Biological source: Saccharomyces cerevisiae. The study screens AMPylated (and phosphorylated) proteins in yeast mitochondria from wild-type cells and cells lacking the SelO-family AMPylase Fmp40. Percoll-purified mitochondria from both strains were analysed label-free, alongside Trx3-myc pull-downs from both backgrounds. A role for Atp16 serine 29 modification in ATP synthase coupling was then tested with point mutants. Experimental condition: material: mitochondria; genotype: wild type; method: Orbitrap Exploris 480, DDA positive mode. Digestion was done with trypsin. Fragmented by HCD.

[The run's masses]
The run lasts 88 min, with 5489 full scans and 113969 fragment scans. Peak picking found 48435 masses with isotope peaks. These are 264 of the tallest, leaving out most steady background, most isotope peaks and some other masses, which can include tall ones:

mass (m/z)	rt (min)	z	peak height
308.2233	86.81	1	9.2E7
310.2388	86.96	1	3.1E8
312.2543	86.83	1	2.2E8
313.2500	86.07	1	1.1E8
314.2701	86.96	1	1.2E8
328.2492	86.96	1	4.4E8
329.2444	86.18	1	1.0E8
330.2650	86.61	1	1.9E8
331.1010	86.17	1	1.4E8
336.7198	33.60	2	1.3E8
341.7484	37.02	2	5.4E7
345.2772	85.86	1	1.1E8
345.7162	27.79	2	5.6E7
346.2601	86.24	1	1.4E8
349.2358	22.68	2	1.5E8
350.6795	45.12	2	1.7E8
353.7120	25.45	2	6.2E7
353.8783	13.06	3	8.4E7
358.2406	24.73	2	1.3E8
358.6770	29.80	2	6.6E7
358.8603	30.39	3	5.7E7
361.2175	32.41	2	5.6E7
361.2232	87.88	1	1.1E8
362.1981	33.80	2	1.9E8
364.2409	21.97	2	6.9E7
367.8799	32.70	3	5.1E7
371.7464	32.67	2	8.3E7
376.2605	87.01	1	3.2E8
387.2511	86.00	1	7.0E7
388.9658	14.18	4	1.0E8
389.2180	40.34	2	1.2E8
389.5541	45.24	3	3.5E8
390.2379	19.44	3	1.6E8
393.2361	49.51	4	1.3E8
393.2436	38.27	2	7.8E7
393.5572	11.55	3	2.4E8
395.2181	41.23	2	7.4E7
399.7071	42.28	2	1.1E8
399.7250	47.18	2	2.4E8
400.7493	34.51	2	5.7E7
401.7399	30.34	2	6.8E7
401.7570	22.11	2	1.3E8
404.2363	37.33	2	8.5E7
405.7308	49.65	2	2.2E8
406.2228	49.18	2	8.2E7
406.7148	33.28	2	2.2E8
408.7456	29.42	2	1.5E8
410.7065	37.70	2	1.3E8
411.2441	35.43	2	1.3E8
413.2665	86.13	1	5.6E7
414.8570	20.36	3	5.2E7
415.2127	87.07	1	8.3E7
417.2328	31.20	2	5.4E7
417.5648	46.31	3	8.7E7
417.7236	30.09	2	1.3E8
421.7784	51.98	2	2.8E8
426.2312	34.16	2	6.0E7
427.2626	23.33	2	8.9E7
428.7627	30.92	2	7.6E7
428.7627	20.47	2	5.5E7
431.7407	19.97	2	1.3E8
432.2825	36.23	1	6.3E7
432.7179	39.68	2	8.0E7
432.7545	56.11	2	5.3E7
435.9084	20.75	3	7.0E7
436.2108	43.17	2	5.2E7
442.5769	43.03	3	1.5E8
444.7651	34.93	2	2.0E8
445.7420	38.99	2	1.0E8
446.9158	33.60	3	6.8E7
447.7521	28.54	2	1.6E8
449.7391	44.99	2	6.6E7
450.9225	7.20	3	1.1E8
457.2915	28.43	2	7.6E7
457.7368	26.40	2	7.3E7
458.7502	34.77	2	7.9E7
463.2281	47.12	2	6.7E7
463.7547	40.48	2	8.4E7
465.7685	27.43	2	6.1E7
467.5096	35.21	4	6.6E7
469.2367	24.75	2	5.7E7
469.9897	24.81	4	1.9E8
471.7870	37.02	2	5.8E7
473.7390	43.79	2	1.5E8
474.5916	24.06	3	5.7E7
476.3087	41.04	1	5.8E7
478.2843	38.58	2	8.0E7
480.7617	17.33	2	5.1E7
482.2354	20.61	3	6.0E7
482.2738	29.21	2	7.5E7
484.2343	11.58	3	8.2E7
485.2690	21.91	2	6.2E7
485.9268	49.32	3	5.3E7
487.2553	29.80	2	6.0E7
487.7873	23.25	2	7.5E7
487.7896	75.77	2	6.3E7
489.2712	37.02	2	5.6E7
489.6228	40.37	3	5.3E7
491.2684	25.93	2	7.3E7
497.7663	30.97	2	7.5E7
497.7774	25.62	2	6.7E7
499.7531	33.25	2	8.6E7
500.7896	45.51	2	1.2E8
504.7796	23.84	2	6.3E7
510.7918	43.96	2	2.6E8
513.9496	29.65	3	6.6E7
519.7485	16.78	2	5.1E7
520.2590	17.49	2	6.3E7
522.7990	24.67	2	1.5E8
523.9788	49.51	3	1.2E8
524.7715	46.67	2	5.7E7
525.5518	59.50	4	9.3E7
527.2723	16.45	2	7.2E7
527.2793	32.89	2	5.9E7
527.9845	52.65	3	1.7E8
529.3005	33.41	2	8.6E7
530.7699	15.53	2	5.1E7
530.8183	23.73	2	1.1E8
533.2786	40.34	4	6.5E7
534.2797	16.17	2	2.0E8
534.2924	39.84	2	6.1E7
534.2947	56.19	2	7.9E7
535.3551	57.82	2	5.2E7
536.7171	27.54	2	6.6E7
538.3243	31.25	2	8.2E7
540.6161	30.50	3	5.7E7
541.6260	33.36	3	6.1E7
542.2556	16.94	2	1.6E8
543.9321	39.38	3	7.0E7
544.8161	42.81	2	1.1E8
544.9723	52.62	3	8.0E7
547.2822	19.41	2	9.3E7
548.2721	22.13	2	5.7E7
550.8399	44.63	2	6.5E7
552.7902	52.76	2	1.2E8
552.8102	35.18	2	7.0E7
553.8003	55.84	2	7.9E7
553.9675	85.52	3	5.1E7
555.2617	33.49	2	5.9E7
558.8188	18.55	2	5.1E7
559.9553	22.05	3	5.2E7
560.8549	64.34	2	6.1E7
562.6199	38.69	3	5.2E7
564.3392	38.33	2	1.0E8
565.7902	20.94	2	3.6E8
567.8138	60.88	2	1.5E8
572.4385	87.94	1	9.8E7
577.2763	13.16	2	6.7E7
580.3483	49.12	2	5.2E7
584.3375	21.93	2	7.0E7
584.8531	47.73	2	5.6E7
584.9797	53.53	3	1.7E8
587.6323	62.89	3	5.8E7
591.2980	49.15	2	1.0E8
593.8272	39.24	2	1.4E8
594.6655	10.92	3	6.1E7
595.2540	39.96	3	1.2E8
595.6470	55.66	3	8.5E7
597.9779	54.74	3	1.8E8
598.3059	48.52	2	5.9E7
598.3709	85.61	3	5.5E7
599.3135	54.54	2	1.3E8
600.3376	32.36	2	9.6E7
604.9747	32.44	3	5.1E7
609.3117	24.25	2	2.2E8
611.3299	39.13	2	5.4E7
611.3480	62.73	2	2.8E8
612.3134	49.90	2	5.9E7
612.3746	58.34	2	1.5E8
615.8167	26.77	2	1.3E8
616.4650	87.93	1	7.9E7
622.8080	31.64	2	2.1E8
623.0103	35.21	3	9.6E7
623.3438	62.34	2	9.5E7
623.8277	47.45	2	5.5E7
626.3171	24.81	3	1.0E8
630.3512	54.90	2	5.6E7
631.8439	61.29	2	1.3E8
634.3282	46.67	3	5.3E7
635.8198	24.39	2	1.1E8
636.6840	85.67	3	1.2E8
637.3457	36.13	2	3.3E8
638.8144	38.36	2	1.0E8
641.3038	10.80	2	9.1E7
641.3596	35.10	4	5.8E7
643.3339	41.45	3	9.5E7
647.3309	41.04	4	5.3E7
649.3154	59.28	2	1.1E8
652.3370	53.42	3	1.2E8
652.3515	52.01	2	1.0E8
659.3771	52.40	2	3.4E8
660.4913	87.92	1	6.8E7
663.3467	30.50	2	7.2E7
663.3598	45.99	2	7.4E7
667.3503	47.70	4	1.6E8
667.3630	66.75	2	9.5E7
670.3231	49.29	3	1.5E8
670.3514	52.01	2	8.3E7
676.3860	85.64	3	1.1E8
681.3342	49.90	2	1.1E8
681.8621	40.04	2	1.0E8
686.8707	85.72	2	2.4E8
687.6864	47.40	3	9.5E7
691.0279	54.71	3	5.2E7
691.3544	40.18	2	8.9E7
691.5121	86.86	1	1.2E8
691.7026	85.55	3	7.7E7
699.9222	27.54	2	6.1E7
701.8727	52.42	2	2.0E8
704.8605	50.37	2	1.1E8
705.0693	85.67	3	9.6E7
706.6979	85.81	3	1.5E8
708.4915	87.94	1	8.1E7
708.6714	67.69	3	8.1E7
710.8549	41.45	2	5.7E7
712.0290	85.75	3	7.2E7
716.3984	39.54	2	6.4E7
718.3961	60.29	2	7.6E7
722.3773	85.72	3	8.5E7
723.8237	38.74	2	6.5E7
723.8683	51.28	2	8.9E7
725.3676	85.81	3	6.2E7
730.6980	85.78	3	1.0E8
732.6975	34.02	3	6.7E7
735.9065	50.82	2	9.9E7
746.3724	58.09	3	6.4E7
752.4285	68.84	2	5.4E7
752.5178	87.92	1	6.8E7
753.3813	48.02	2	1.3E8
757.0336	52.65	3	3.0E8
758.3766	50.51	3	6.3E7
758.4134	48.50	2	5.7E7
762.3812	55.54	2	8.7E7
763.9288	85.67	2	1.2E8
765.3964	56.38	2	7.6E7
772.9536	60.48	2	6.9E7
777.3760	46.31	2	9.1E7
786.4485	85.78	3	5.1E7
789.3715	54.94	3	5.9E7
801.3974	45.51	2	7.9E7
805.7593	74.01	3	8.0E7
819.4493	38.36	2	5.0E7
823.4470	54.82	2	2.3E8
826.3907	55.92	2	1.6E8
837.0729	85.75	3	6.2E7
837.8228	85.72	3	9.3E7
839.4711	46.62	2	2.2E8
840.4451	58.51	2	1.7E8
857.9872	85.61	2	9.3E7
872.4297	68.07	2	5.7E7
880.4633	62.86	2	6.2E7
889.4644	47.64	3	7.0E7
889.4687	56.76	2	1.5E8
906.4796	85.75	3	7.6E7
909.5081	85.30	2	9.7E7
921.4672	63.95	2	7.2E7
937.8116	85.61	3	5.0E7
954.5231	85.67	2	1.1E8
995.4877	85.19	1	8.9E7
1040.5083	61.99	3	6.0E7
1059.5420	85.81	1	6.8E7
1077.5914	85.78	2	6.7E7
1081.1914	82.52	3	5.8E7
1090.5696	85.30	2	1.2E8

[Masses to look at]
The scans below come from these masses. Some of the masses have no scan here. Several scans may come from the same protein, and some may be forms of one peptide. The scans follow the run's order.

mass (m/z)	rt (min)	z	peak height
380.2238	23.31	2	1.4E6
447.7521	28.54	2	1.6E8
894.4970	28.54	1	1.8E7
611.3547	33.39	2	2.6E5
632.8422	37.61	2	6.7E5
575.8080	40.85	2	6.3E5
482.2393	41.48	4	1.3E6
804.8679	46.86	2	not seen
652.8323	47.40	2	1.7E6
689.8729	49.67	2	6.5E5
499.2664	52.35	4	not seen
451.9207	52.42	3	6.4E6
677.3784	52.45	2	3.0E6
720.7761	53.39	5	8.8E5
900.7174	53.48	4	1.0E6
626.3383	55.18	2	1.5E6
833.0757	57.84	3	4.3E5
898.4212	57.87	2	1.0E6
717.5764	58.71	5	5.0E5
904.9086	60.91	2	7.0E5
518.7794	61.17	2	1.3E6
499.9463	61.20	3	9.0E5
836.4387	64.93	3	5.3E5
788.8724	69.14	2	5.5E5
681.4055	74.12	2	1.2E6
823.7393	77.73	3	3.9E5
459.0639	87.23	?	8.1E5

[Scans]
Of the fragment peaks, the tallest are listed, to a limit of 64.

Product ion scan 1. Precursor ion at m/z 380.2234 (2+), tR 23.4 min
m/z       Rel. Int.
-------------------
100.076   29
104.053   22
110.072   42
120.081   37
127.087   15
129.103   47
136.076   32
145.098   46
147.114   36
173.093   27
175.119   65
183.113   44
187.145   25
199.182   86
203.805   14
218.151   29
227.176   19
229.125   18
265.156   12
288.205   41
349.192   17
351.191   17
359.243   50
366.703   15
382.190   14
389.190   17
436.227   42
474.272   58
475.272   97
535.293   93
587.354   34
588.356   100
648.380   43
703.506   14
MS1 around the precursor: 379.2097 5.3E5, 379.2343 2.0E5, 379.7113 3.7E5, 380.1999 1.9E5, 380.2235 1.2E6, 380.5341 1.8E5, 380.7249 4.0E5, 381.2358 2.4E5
Putative peptide: ATLDLAR
Assignment confidence: 0.90
Source protein: Ubiquinone biosynthesis monooxygenase COQ6, mitochondrial (COQ6, P53318)
Peak labels: 175.119 is y1 +R, 359.243 is y3 +LA, 474.272 is y4 +D, 587.354 is y5 +L, 173.093 is b2 +AT, 229.125 is y4-NH3^2, 145.098 is a2

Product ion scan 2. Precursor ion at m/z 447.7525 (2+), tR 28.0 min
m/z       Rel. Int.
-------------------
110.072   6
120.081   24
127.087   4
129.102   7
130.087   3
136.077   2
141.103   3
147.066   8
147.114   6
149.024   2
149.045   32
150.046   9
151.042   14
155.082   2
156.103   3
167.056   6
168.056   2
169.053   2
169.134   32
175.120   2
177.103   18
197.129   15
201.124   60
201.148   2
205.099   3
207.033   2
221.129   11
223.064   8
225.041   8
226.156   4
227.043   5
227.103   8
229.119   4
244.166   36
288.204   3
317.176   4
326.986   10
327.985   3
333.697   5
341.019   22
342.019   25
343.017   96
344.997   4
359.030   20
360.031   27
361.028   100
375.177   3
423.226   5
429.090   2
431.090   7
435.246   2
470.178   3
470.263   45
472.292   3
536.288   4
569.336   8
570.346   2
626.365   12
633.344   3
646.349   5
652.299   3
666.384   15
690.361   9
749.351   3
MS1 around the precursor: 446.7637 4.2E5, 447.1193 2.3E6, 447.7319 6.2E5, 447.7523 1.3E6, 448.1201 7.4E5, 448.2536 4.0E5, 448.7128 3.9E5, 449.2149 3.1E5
Putative peptide: DIPVPEPK
Assignment confidence: 0.98
Source protein: Alcohol dehydrogenase 3, mitochondrial (ADH3, P07246)
Peak labels: 147.114 is y1 +K, 244.166 is y2 +P, 470.263 is y4 +PE, 569.336 is y5 +V, 666.384 is y6 +P, 333.697 is y6^2, 229.119 is b2 +DI, 129.102 is y1-H2O, 130.087 is y1-NH3, 226.156 is y2-H2O, 201.124 is a2, 423.226 is internal PVPE

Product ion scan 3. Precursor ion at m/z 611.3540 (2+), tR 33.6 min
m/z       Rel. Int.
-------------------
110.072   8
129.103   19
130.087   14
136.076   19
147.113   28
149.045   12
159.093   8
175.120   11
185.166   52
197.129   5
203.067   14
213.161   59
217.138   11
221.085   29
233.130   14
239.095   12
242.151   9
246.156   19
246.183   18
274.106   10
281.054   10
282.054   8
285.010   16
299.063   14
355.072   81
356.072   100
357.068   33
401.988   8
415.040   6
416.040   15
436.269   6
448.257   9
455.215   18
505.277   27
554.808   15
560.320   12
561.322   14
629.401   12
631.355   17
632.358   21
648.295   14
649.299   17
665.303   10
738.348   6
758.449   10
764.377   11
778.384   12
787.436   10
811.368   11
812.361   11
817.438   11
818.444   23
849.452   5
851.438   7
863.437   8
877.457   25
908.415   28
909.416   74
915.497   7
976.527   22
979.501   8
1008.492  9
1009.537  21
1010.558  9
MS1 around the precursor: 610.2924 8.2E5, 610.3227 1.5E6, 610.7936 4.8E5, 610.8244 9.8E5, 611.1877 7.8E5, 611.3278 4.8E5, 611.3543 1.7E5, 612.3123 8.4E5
Putative peptide: LVGGHEGAGVVVK
Assignment confidence: 0.99
Source protein: Alcohol dehydrogenase 3, mitochondrial (ADH3, P07246)
Peak labels: 147.113 is y1 +K, 246.183 is y2 +V, 629.401 is y7, 758.449 is y8 +E, 448.257 is y9^2 +H, 1009.537 is y11 +GG, 505.277 is y11^2, 554.808 is y12^2 +V, 213.161 is b2 +LV, 778.384 is b9, 877.457 is b10 +V, 976.527 is b11 +V, 129.103 is y1-H2O, 130.087 is y1-NH3, 185.166 is a2, 110.072 is Imm-H

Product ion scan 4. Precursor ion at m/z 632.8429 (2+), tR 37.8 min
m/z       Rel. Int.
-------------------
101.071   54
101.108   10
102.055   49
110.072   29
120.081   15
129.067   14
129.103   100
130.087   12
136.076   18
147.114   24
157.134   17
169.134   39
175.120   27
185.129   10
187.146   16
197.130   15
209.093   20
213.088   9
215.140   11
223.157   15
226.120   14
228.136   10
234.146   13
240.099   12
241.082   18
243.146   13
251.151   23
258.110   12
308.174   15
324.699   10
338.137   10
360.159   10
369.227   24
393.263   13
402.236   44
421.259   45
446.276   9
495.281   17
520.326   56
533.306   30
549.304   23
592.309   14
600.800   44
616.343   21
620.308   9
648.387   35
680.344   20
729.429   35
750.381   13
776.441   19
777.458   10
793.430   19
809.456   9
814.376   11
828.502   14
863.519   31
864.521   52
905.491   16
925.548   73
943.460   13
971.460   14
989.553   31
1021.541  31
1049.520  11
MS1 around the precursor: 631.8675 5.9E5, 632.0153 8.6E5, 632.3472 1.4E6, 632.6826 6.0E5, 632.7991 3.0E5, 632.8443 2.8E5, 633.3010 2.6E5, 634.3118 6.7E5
Putative peptide: KNPDFIFPASK via the M+1 peak
Assignment confidence: 0.85
Competing matches: other 0.15
Source protein: Methionine--tRNA ligase, mitochondrial (MSM1, P22438)
Peak labels: 147.114 is y1 +K, 234.146 is y2 +S, 402.236 is y4 +PA, 549.304 is y5 +F, 809.456 is y7 +FI, 1021.541 is y9 +PD, 243.146 is b2 +KN, 129.103 is y1-H2O, 130.087 is y1-NH3, 226.120 is b2-NH3, 101.108 is a1, 120.081 is Imm-F

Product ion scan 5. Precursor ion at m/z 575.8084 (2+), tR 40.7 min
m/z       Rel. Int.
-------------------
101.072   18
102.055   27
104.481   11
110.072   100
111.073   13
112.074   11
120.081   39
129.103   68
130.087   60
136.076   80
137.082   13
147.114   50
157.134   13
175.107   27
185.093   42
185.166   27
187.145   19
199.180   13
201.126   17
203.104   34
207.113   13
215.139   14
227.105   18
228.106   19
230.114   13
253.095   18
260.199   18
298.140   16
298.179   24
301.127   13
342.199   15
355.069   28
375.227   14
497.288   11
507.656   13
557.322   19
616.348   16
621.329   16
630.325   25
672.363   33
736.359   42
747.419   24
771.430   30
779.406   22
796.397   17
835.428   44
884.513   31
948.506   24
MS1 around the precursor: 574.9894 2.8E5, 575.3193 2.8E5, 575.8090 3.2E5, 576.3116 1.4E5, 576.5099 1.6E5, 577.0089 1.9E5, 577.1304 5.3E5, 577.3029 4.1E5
Putative peptide: TTLVDM[Oxidation]VDLK
Assignment confidence: 0.99
Source protein: Ubiquinone biosynthesis monooxygenase COQ6, mitochondrial (COQ6, P53318)
Peak labels: 147.114 is y1 +K, 260.199 is y2 +L, 375.227 is y3 +D, 621.329 is y5 +M[Oxidation]V, 736.359 is y6 +D, 835.428 is y7 +V, 948.506 is y8 +L, 203.104 is b2 +TT, 129.103 is y1-H2O, 130.087 is y1-NH3, 672.363 is y6-CH4SO, 771.430 is y7-CH4SO, 884.513 is y8-CH4SO, 185.093 is b2-H2O, 298.179 is b3-H2O, 175.107 is a2

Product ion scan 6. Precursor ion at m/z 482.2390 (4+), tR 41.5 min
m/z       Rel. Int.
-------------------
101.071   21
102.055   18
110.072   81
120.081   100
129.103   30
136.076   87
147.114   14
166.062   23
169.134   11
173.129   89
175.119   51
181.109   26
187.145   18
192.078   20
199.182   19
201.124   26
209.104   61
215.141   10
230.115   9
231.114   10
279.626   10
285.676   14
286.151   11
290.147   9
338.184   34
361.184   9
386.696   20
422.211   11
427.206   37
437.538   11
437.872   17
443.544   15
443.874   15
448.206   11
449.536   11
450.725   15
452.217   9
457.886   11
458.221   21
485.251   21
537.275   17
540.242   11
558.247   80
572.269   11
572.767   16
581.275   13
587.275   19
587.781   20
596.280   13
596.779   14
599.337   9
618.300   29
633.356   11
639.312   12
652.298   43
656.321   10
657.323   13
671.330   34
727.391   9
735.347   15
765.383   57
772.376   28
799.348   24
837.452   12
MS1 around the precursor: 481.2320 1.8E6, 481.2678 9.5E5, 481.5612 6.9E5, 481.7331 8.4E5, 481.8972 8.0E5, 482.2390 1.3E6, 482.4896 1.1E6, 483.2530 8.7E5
Putative peptide: SIHFLENNAGATLMHDR
Assignment confidence: 0.99
Source protein: Ubiquinone biosynthesis monooxygenase COQ6, mitochondrial (COQ6, P53318)
Peak labels: 175.119 is y1 +R, 290.147 is y2 +D, 427.206 is y3 +H, 558.247 is y4 +M, 279.626 is y4^2, 671.330 is y5 +L, 772.376 is y6 +T, 386.696 is y6^2, 422.211 is y7^2 +A, 450.725 is y8^2 +G, 443.544 is y12^3, 201.124 is b2 +SI, 338.184 is b3 +H, 485.251 is b4 +F, 727.391 is b6 +LE, 540.242 is y4-H2O, 173.129 is a2, 187.145 is internal TL-CO, 215.141 is internal TL, 230.115 is internal GAT, 102.055 is Imm-E, 110.072 is Imm-H, 120.081 is Imm-F, 443.874 is y12^3 M+1

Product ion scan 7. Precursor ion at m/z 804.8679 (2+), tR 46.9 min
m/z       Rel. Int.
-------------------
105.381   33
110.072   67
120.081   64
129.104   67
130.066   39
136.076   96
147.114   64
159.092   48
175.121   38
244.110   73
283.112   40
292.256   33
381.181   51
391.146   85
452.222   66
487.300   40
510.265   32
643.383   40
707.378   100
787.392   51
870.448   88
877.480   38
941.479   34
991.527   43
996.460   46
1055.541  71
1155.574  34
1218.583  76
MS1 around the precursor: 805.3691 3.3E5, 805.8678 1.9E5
Putative peptide: GWM[Oxidation]YNAYGVVASM[Oxidation]K
Assignment confidence: 0.99
Source protein: Ubiquinone biosynthesis monooxygenase COQ6, mitochondrial (COQ6, P53318)
Peak labels: 147.114 is y1 +K, 381.181 is y3 +SM[Oxidation], 452.222 is y4 +A, 707.378 is y7 +GVV, 870.448 is y8 +Y, 941.479 is y9 +A, 1055.541 is y10 +N, 1218.583 is y11 +Y, 244.110 is b2 +GW, 391.146 is b3 +M[Oxidation], 129.104 is y1-H2O, 643.383 is y7-CH4SO, 877.480 is y9-CH4SO, 991.527 is y10-CH4SO, 136.076 is Imm-Y, 159.092 is Imm-W

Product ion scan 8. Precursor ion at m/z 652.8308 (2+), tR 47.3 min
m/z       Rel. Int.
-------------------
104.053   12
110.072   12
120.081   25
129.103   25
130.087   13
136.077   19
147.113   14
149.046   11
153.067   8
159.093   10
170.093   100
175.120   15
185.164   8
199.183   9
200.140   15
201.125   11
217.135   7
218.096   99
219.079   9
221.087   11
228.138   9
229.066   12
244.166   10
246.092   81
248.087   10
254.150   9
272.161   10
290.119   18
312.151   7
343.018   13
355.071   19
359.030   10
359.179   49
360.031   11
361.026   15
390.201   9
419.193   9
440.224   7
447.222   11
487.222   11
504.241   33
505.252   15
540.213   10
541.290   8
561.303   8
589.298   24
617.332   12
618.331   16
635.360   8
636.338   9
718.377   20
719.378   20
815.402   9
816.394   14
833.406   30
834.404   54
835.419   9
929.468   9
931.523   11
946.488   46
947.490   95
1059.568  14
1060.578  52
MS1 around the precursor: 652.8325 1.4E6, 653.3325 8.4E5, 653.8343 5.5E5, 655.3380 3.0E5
Putative peptide: NMIIDTLGGNEK
Assignment confidence: 0.99
Source protein: Ubiquinone biosynthesis monooxygenase COQ6, mitochondrial (COQ6, P53318)
Peak labels: 147.113 is y1 +K, 390.201 is y3 +NE, 447.222 is y4 +G, 504.241 is y5 +G, 617.332 is y6 +L, 718.377 is y7 +T, 833.406 is y8 +D, 946.488 is y9 +I, 1059.568 is y10 +I, 246.092 is b2 +NM, 359.179 is b3 +I, 129.103 is y1-H2O, 130.087 is y1-NH3, 487.222 is y5-NH3, 815.402 is y8-H2O, 929.468 is y9-NH3, 229.066 is b2-NH3, 218.096 is a2, 228.138 is internal LGG, 254.150 is internal TLG-H2O, 272.161 is internal TLG, 104.053 is Imm-M

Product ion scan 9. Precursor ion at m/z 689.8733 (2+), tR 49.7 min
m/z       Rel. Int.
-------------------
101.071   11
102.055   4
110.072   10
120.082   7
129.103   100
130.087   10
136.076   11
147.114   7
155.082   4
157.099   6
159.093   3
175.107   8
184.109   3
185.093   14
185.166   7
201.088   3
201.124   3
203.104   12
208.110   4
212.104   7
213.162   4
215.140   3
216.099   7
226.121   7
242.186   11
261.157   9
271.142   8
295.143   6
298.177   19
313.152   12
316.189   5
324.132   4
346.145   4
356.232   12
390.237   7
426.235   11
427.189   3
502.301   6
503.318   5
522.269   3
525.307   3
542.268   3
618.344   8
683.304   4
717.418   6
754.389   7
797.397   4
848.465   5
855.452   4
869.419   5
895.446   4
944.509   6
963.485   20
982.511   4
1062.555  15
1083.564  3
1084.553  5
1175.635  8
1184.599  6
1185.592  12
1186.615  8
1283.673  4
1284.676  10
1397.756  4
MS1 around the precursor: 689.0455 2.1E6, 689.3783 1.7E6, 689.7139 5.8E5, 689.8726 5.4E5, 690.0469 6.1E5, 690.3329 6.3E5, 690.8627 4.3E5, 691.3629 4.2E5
Putative peptide: TTLVDMVDLKDK via the M+1 peak
Assignment confidence: 0.99
Source protein: Ubiquinone biosynthesis monooxygenase COQ6, mitochondrial (COQ6, P53318)
Peak labels: 147.114 is y1 +K, 390.237 is y3 +KD, 503.318 is y4 +L, 618.344 is y5 +D, 717.418 is y6 +V, 848.465 is y7 +M, 963.485 is y8 +D, 1062.555 is y9 +V, 1175.635 is y10 +L, 203.104 is b2 +TT, 316.189 is b3 +L, 129.103 is y1-H2O, 130.087 is y1-NH3, 185.093 is b2-H2O, 298.177 is b3-H2O, 175.107 is a2, 346.145 is internal VDM

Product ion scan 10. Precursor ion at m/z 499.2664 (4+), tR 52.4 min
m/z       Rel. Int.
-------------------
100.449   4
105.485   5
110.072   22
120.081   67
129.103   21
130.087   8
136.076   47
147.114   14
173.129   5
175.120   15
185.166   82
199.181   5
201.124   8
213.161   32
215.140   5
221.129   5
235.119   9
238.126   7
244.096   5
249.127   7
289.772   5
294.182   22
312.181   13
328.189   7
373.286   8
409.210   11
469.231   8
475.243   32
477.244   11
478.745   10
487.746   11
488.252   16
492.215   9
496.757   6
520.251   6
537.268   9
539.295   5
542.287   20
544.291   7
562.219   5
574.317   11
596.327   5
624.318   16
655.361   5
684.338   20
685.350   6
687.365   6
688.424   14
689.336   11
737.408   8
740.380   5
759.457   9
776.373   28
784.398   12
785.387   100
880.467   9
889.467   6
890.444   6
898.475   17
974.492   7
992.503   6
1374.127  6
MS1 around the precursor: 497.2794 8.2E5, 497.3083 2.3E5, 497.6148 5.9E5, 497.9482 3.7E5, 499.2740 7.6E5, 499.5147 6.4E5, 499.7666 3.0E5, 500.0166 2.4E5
Putative peptide: PHLGHLYSSLLSDVYHR
Assignment confidence: 0.99
Source protein: Methionine--tRNA ligase, mitochondrial (MSM1, P22438)
Peak labels: 175.120 is y1 +R, 312.181 is y2 +H, 475.243 is y3 +Y, 238.126 is y3^2, 574.317 is y4 +V, 689.336 is y5 +D, 776.373 is y6 +S, 889.467 is y7 +L, 880.467 is y15^2, 235.119 is b2 +PH, 542.287 is b5 +LGH, 328.189 is b6^2 +L, 992.503 is b9 +YSS, 496.757 is b9^2, 974.492 is b9-H2O, 487.746 is b9-H2O^2, 544.291 is b10-H2O^2, 110.072 is Imm-H, 136.076 is Imm-Y

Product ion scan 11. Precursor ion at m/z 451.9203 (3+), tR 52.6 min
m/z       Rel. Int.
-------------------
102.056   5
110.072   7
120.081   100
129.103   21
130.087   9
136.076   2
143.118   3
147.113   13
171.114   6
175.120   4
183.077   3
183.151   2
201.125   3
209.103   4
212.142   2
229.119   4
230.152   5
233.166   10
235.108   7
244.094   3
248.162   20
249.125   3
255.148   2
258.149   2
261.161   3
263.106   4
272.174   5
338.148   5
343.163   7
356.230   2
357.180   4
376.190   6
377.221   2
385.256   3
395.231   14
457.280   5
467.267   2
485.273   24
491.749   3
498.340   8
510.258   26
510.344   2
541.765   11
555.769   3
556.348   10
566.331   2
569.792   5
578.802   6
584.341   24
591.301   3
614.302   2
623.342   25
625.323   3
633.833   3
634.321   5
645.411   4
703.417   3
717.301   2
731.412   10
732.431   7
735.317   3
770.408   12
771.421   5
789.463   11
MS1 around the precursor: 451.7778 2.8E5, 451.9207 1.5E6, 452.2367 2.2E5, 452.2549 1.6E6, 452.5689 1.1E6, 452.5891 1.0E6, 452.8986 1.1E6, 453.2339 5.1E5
Putative peptide: KLGGEVFIDFTK
Assignment confidence: 0.99
Source protein: Alcohol dehydrogenase 3, mitochondrial (ADH3, P07246)
Peak labels: 147.113 is y1 +K, 248.162 is y2 +T, 395.231 is y3 +F, 510.258 is y4 +D, 623.342 is y5 +I, 770.408 is y6 +F, 356.230 is b4, 485.273 is b5 +E, 584.341 is b6 +V, 731.412 is b7 +F, 129.103 is y1-H2O, 130.087 is y1-NH3, 230.152 is y2-H2O, 377.221 is y3-H2O, 467.267 is b5-H2O, 566.331 is b6-H2O, 457.280 is a5, 556.348 is a6, 703.417 is a7, 201.125 is internal EV-CO, 229.119 is internal EV, 233.166 is internal FI-CO, 235.108 is internal DF-CO, 244.094 is internal GGE, 249.125 is internal FT, 261.161 is internal FI, 263.106 is internal DF, 343.163 is internal GGEV, 357.180 is internal LGGE, 376.190 is internal EVF, 102.056 is Imm-E, 120.081 is Imm-F
Likely co-fragmented peptide: LGSFLIPR, 2+, precursor 451.78. Ions: 171.114 is b2, 175.120 is y1, 272.174 is y2, 385.256 is y3, 498.340 is y4, 645.411 is y5, 789.463 is y7

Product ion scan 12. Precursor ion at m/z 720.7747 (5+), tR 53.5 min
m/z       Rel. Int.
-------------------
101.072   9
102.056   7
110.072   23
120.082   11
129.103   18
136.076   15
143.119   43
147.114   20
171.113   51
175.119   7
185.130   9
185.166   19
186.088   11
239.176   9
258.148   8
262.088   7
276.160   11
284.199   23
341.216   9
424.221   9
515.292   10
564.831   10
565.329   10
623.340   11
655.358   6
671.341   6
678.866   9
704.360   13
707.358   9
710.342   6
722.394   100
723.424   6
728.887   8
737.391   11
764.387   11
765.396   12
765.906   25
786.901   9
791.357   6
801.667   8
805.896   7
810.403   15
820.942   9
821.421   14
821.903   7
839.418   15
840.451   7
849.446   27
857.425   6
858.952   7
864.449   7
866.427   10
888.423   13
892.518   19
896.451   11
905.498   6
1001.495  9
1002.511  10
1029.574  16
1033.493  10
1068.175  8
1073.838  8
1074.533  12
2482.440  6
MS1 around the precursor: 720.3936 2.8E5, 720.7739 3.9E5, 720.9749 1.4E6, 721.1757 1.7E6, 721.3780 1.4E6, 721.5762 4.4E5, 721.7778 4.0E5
Putative peptide: VALVGDAAHTTHPLAGQGLNM[Oxidation]GQTDVHGLVYALEK
Assignment confidence: 0.90
Source protein: Ubiquinone biosynthesis monooxygenase COQ6, mitochondrial (COQ6, P53318)
Peak labels: 147.114 is y1 +K, 276.160 is y2 +E, 623.340 is y5 +YAL, 722.394 is y6 +V, 892.518 is y8 +GL, 1029.574 is y9 +H, 515.292 is y9^2, 564.831 is y10^2 +V, 765.396 is y14^2, 171.113 is b2 +VA, 284.199 is b3 +L, 424.221 is b13^3, 905.498 is b19^2, 129.103 is y1-H2O, 258.148 is y2-H2O, 143.119 is a2, 185.130 is internal AL, 186.088 is internal GQ, 262.088 is internal NM[Oxidation], 101.072 is Imm-Q, 102.056 is Imm-E, 110.072 is Imm-H, 136.076 is Imm-Y, 565.329 is y10^2 M+1

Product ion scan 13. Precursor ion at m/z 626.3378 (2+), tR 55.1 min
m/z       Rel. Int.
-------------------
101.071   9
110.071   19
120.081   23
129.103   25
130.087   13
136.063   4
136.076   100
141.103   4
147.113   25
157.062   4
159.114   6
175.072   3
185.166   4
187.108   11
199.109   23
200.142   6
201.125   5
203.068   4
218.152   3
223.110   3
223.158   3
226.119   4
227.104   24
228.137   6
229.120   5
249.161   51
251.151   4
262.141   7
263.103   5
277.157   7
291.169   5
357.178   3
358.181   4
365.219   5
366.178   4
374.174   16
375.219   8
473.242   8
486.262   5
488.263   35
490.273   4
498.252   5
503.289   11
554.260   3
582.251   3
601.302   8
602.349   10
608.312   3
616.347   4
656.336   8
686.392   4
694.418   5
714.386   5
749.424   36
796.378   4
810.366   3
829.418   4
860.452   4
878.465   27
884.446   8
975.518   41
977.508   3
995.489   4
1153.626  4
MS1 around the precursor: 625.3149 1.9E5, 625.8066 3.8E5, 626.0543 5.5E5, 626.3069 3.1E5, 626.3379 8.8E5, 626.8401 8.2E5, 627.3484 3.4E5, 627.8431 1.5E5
Putative peptide: LYPEFVQLDK
Assignment confidence: 0.99
Source protein: Methionine--tRNA ligase, mitochondrial (MSM1, P22438)
Peak labels: 147.113 is y1 +K, 262.141 is y2 +D, 503.289 is y4 +QL, 602.349 is y5 +V, 749.424 is y6 +F, 878.465 is y7 +E, 975.518 is y8 +P, 488.263 is y8^2, 277.157 is b2 +LY, 129.103 is y1-H2O, 130.087 is y1-NH3, 486.262 is y4-NH3, 860.452 is y7-H2O, 249.161 is a2, 199.109 is internal PE-CO, 200.142 is internal VQ-CO, 201.125 is internal LD-CO, 227.104 is internal PE, 228.137 is internal VQ, 229.120 is internal LD, 357.178 is internal QLD, 374.174 is internal PEF, 473.242 is internal PEFV, 601.302 is internal PEFVQ, 714.386 is internal PEFVQL, 101.071 is Imm-Q, 120.081 is Imm-F, 136.076 is Imm-Y

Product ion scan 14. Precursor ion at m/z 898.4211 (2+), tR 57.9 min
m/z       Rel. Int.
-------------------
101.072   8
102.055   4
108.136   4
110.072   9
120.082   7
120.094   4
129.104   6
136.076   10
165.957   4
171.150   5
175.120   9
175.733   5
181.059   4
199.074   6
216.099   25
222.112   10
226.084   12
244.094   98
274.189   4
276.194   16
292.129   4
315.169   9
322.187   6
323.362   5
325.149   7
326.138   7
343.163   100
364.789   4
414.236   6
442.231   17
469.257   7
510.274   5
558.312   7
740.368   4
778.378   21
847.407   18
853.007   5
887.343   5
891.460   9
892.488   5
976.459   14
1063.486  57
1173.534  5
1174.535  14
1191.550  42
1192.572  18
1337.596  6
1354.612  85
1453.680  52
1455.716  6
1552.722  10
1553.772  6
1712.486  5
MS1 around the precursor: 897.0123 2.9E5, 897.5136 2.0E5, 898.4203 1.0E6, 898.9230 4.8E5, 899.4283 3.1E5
Putative peptide: NEVVYQSETNYFFR
Assignment confidence: 0.99
Source protein: Methionine--tRNA ligase, mitochondrial (MSM1, P22438)
Peak labels: 175.120 is y1 +R, 322.187 is y2 +F, 469.257 is y3 +F, 847.407 is y6 +TNY, 976.459 is y7 +E, 1063.486 is y8 +S, 1191.550 is y9 +Q, 1354.612 is y10 +Y, 1453.680 is y11 +V, 244.094 is b2 +NE, 343.163 is b3 +V, 442.231 is b4 +V, 1173.534 is y9-H2O, 1337.596 is y10-NH3, 226.084 is b2-H2O, 325.149 is b3-H2O, 326.138 is b3-NH3, 216.099 is a2, 315.169 is a3, 414.236 is a4, 292.129 is internal YQ, 101.072 is Imm-Q, 102.055 is Imm-E, 120.082 is Imm-F, 136.076 is Imm-Y

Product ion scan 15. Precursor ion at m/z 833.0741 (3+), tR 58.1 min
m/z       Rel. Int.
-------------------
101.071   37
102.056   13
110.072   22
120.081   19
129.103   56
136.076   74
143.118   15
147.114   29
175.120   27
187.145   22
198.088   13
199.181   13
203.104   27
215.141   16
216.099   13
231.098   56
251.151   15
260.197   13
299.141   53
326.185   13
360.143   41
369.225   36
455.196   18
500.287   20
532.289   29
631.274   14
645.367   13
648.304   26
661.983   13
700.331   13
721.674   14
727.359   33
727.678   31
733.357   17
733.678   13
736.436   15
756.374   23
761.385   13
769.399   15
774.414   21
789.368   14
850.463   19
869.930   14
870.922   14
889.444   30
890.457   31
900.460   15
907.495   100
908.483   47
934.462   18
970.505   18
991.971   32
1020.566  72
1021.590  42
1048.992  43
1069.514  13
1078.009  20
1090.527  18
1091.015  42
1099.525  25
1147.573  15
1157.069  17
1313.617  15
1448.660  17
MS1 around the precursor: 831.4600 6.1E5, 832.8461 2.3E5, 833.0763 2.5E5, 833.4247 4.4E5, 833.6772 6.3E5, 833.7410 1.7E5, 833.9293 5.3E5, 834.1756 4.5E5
Putative peptide: TEEIYATLKDESDIDEIYPPR
Assignment confidence: 0.90
Source protein: Ubiquinone biosynthesis monooxygenase COQ6, mitochondrial (COQ6, P53318)
Peak labels: 175.120 is y1 +R, 369.225 is y3 +PP, 532.289 is y4 +Y, 774.414 is y6 +EI, 889.444 is y7 +D, 1448.660 is y12, 756.374 is y19^3, 231.098 is b2 +TE, 360.143 is b3 +E, 203.104 is a2, 102.056 is Imm-E, 136.076 is Imm-Y

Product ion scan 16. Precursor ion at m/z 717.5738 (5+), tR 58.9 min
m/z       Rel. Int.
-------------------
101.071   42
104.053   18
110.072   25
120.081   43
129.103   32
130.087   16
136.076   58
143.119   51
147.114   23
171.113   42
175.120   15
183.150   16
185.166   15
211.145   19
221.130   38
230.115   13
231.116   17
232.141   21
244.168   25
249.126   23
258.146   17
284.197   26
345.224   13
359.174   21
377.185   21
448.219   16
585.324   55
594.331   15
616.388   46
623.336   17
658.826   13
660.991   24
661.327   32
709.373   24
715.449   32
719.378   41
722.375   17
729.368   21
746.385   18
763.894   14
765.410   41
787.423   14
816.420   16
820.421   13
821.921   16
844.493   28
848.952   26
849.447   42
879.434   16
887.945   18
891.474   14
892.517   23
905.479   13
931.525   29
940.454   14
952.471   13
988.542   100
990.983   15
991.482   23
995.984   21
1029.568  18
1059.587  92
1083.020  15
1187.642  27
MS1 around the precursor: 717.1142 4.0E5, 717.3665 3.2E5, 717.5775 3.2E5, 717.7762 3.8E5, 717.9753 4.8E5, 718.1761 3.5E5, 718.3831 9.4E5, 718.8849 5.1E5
Relative to scan 12, this peptide measures about 16.00 Da lighter. The peaks in common include scan 12's b2, b3, b19^2, y1, y5, y8, y9 and y14^2.
Putative peptide: VALVGDAAHTTHPLAGQGLNMGQTDVHGLVYALEK
Assignment confidence: 0.90
Source protein: Ubiquinone biosynthesis monooxygenase COQ6, mitochondrial (COQ6, P53318)
Peak labels: 147.114 is y1 +K, 623.336 is y5, 892.517 is y8 +GLV, 1029.568 is y9 +H, 765.410 is y14^2, 887.945 is y16^2 +NM, 171.113 is b2 +VA, 284.197 is b3 +L, 820.421 is b17^2, 848.952 is b18^2 +G, 905.479 is b19^2 +L, 129.103 is y1-H2O, 130.087 is y1-NH3, 258.146 is y2-H2O, 821.921 is y15-H2O^2, 879.434 is y16-NH3^2, 143.119 is a2, 359.174 is internal LNM, 101.071 is Imm-Q, 104.053 is Imm-M, 110.072 is Imm-H, 136.076 is Imm-Y, 849.447 is b18^2 M+1

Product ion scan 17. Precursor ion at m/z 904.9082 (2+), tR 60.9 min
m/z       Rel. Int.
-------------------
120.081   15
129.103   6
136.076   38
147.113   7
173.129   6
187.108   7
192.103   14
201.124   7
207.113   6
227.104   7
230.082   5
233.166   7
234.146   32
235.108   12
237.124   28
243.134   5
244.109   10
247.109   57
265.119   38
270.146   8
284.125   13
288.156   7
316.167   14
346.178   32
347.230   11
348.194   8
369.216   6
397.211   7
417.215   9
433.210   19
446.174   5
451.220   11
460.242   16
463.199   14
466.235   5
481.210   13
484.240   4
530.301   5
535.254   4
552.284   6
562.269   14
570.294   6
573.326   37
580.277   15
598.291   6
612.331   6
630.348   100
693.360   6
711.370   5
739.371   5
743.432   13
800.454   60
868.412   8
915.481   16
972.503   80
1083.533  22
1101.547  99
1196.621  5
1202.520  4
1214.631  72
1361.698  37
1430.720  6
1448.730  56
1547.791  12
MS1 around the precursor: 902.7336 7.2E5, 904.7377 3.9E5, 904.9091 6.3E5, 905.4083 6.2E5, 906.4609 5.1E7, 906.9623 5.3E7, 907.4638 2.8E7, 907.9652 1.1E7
Putative peptide: GWYSISDETFYPESK
Assignment confidence: 0.90
Source protein: Methionine--tRNA ligase, mitochondrial (MSM1, P22438)
Peak labels: 147.113 is y1 +K, 234.146 is y2 +S, 460.242 is y4 +PE, 1202.520 is y10, 244.109 is b2 +GW, 129.103 is y1-H2O, 120.081 is Imm-F, 136.076 is Imm-Y

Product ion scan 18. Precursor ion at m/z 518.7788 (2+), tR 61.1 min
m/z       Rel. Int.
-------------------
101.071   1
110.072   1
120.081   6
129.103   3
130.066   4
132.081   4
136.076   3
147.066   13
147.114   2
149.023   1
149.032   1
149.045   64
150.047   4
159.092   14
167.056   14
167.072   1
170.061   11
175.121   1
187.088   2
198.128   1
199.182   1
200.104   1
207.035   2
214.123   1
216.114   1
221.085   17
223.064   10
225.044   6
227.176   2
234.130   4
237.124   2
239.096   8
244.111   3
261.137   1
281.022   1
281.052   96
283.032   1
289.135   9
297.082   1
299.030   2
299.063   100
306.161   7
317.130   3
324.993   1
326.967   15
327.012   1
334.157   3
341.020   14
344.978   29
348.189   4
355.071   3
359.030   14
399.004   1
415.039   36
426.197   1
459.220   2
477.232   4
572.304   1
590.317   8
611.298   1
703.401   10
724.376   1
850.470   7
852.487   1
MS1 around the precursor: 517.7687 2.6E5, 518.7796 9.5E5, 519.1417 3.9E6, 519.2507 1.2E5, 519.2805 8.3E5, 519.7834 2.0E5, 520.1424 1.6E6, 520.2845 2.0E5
Putative peptide: WFLLENSK
Assignment confidence: 0.90
Source protein: Methionine--tRNA ligase, mitochondrial (MSM1, P22438)
Peak labels: 147.114 is y1 +K, 348.189 is y3 +NS, 477.232 is y4 +E, 590.317 is y5 +L, 703.401 is y6 +L, 850.470 is y7 +F, 334.157 is b2 +WF, 129.103 is y1-H2O, 459.220 is y4-H2O, 572.304 is y5-H2O, 306.161 is a2, 120.081 is Imm-F, 159.092 is Imm-W

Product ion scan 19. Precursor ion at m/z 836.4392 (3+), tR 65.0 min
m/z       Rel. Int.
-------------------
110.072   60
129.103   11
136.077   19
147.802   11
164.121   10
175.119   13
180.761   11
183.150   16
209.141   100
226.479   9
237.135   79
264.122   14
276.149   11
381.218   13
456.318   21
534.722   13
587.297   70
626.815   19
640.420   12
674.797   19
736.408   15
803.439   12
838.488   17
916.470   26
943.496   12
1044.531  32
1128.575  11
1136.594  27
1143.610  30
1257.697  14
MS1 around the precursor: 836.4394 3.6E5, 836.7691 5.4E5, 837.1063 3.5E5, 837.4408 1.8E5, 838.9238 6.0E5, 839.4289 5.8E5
Putative peptide: HVWSIINDANTLVQNSKPWER
Assignment confidence: 0.90
Source protein: Methionine--tRNA ligase, mitochondrial (MSM1, P22438)
Peak labels: 175.119 is y1 +R, 587.297 is y4 +PWE, 916.470 is y7 +NSK, 1044.531 is y8 +Q, 1143.610 is y9 +V, 237.135 is b2 +HV, 736.408 is b6, 209.141 is a2, 110.072 is Imm-H

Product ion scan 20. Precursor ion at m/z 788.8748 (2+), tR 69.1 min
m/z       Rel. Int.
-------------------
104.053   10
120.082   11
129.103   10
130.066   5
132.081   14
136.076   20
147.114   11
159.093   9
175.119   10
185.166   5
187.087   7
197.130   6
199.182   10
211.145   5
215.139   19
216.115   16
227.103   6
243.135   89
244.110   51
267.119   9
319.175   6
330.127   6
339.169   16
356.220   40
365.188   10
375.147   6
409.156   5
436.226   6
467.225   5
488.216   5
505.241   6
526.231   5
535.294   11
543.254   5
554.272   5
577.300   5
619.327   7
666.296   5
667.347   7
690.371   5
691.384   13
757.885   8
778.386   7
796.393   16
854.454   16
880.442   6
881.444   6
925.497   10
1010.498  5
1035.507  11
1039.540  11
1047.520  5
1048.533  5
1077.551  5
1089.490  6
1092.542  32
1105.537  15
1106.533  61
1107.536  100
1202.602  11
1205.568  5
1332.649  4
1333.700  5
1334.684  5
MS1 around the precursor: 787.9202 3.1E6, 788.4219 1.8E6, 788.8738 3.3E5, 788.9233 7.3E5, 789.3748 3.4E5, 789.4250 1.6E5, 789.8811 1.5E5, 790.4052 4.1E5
Putative peptide: GWMYNAYGVVASMK
Assignment confidence: 0.99
Source protein: Ubiquinone biosynthesis monooxygenase COQ6, mitochondrial (COQ6, P53318)
Peak labels: 147.114 is y1 +K, 365.188 is y3 +SM, 436.226 is y4 +A, 535.294 is y5 +V, 691.384 is y7 +GV, 854.454 is y8 +Y, 925.497 is y9 +A, 1039.540 is y10 +N, 1202.602 is y11 +Y, 244.110 is b2 +GW, 375.147 is b3 +M, 129.103 is y1-H2O, 216.115 is a2, 409.156 is internal MYN, 104.053 is Imm-M, 136.076 is Imm-Y, 159.093 is Imm-W
Likely co-fragmented peptide: LELIPENFIGEGSR, 2+, precursor 787.42. Ions: 175.119 is y1, 243.135 is b2, 319.175 is y3, 356.220 is b3, 505.241 is y5, 1105.537 is y10

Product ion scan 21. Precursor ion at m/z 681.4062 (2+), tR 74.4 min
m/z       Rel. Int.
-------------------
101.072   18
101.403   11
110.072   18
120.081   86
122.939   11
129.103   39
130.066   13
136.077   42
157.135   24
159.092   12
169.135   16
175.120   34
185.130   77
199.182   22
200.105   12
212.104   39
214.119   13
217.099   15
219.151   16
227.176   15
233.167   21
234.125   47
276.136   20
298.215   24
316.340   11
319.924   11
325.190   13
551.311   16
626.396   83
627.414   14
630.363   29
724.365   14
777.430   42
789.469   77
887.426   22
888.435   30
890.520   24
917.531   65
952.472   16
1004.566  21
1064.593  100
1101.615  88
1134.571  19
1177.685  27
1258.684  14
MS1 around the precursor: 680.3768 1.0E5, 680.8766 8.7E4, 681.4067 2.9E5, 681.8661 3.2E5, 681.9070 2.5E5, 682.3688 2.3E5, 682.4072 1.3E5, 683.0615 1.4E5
Putative peptide: IAIFQYPQLLR
Assignment confidence: 0.99
Source protein: Methionine--tRNA ligase, mitochondrial (MSM1, P22438)
Peak labels: 175.120 is y1 +R, 626.396 is y5, 789.469 is y6 +Y, 917.531 is y7 +Q, 1064.593 is y8 +F, 1177.685 is y9 +I, 185.130 is b2 +IA, 298.215 is b3 +I, 157.135 is a2, 199.182 is internal LL-CO, 227.176 is internal LL, 276.136 is internal FQ, 101.072 is Imm-Q, 120.081 is Imm-F, 136.077 is Imm-Y
Likely co-fragmented peptide: NFPNLFVLNER, 2+, precursor 681.87. Ions: 630.363 is y5, 777.430 is y6, 890.520 is y7, 1004.566 is y8, 1101.615 is y9

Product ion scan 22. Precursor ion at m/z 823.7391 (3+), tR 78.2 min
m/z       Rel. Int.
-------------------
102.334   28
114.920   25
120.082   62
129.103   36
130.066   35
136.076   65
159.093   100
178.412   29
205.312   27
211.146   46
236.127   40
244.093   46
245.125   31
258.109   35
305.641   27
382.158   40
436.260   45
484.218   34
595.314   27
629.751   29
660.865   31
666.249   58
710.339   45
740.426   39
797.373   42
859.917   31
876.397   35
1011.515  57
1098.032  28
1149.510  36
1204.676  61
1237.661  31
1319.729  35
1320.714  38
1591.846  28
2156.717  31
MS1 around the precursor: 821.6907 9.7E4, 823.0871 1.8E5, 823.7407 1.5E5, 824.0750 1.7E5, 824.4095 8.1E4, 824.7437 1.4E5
Putative peptide: HSDPNDPLSWPLVTLSN[Deamidated]GEVYK
Assignment confidence: 0.90
Source protein: Ubiquinone biosynthesis monooxygenase COQ6, mitochondrial (COQ6, P53318)
Peak labels: 595.314 is y5, 710.339 is y6 +N[Deamidated], 797.373 is y7 +S, 1011.515 is y9 +TL, 1320.714 is y12 +PLV, 660.865 is y12^2, 666.249 is b6, 382.158 is b7^2 +P, 876.397 is b8 +L, 1149.510 is b10 +SW, 129.103 is y1-H2O, 211.146 is internal PL, 136.076 is Imm-Y, 159.093 is Imm-W

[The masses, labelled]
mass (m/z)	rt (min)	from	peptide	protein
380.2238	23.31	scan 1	ATLDLAR	COQ6
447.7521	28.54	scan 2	DIPVPEPK	ADH3
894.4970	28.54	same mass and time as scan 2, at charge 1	DIPVPEPK	ADH3
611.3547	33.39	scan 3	LVGGHEGAGVVVK	ADH3
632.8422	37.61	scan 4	KNPDFIFPASK via the M+1 peak	MSM1
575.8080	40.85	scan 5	TTLVDM[Oxidation]VDLK	COQ6
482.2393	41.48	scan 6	SIHFLENNAGATLMHDR	COQ6
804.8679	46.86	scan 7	GWM[Oxidation]YNAYGVVASM[Oxidation]K	COQ6
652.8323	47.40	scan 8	NMIIDTLGGNEK	COQ6
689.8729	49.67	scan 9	TTLVDMVDLKDK via the M+1 peak	COQ6
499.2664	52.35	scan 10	PHLGHLYSSLLSDVYHR	MSM1
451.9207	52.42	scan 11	KLGGEVFIDFTK	ADH3
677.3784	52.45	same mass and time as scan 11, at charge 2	KLGGEVFIDFTK	ADH3
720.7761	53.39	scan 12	VALVGDAAHTTHPLAGQGLNM[Oxidation]GQTDVHGLVYALEK	COQ6
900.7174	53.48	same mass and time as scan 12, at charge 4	VALVGDAAHTTHPLAGQGLNM[Oxidation]GQTDVHGLVYALEK	COQ6
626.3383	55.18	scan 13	LYPEFVQLDK	MSM1
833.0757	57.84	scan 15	TEEIYATLKDESDIDEIYPPR	COQ6
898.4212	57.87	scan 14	NEVVYQSETNYFFR	MSM1
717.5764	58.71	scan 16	VALVGDAAHTTHPLAGQGLNMGQTDVHGLVYALEK	COQ6
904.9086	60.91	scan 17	GWYSISDETFYPESK	MSM1
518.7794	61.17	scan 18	WFLLENSK	MSM1
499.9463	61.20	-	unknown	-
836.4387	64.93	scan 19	HVWSIINDANTLVQNSKPWER	MSM1
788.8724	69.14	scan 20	GWMYNAYGVVASMK	COQ6
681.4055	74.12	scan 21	IAIFQYPQLLR	MSM1
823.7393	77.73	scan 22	HSDPNDPLSWPLVTLSN[Deamidated]GEVYK	COQ6
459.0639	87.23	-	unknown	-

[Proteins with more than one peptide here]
- Scans 1, 5, 6, 7, 8, 9, 12, 15, 16, 20 and 22: 9 peptides of Ubiquinone biosynthesis monooxygenase COQ6, mitochondrial (COQ6, P53318). These scans cover residues 57-68, 91-107, 123-129, 172-193, 217-230, 322-342, 369-403 and 468-479 of its 479 residues.
- Scans 2, 3 and 11: 3 peptides of Alcohol dehydrogenase 3, mitochondrial (ADH3, P07246). These scans cover residues 50-57, 90-102 and 240-251 of its 375 residues.
- Scans 4, 10, 13, 14, 17, 18, 19 and 21: 8 peptides of Methionine--tRNA ligase, mitochondrial (MSM1, P22438). These scans cover residues 28-44, 85-94, 135-149, 167-180, 194-204, 366-373 and 457-488 of its 575 residues.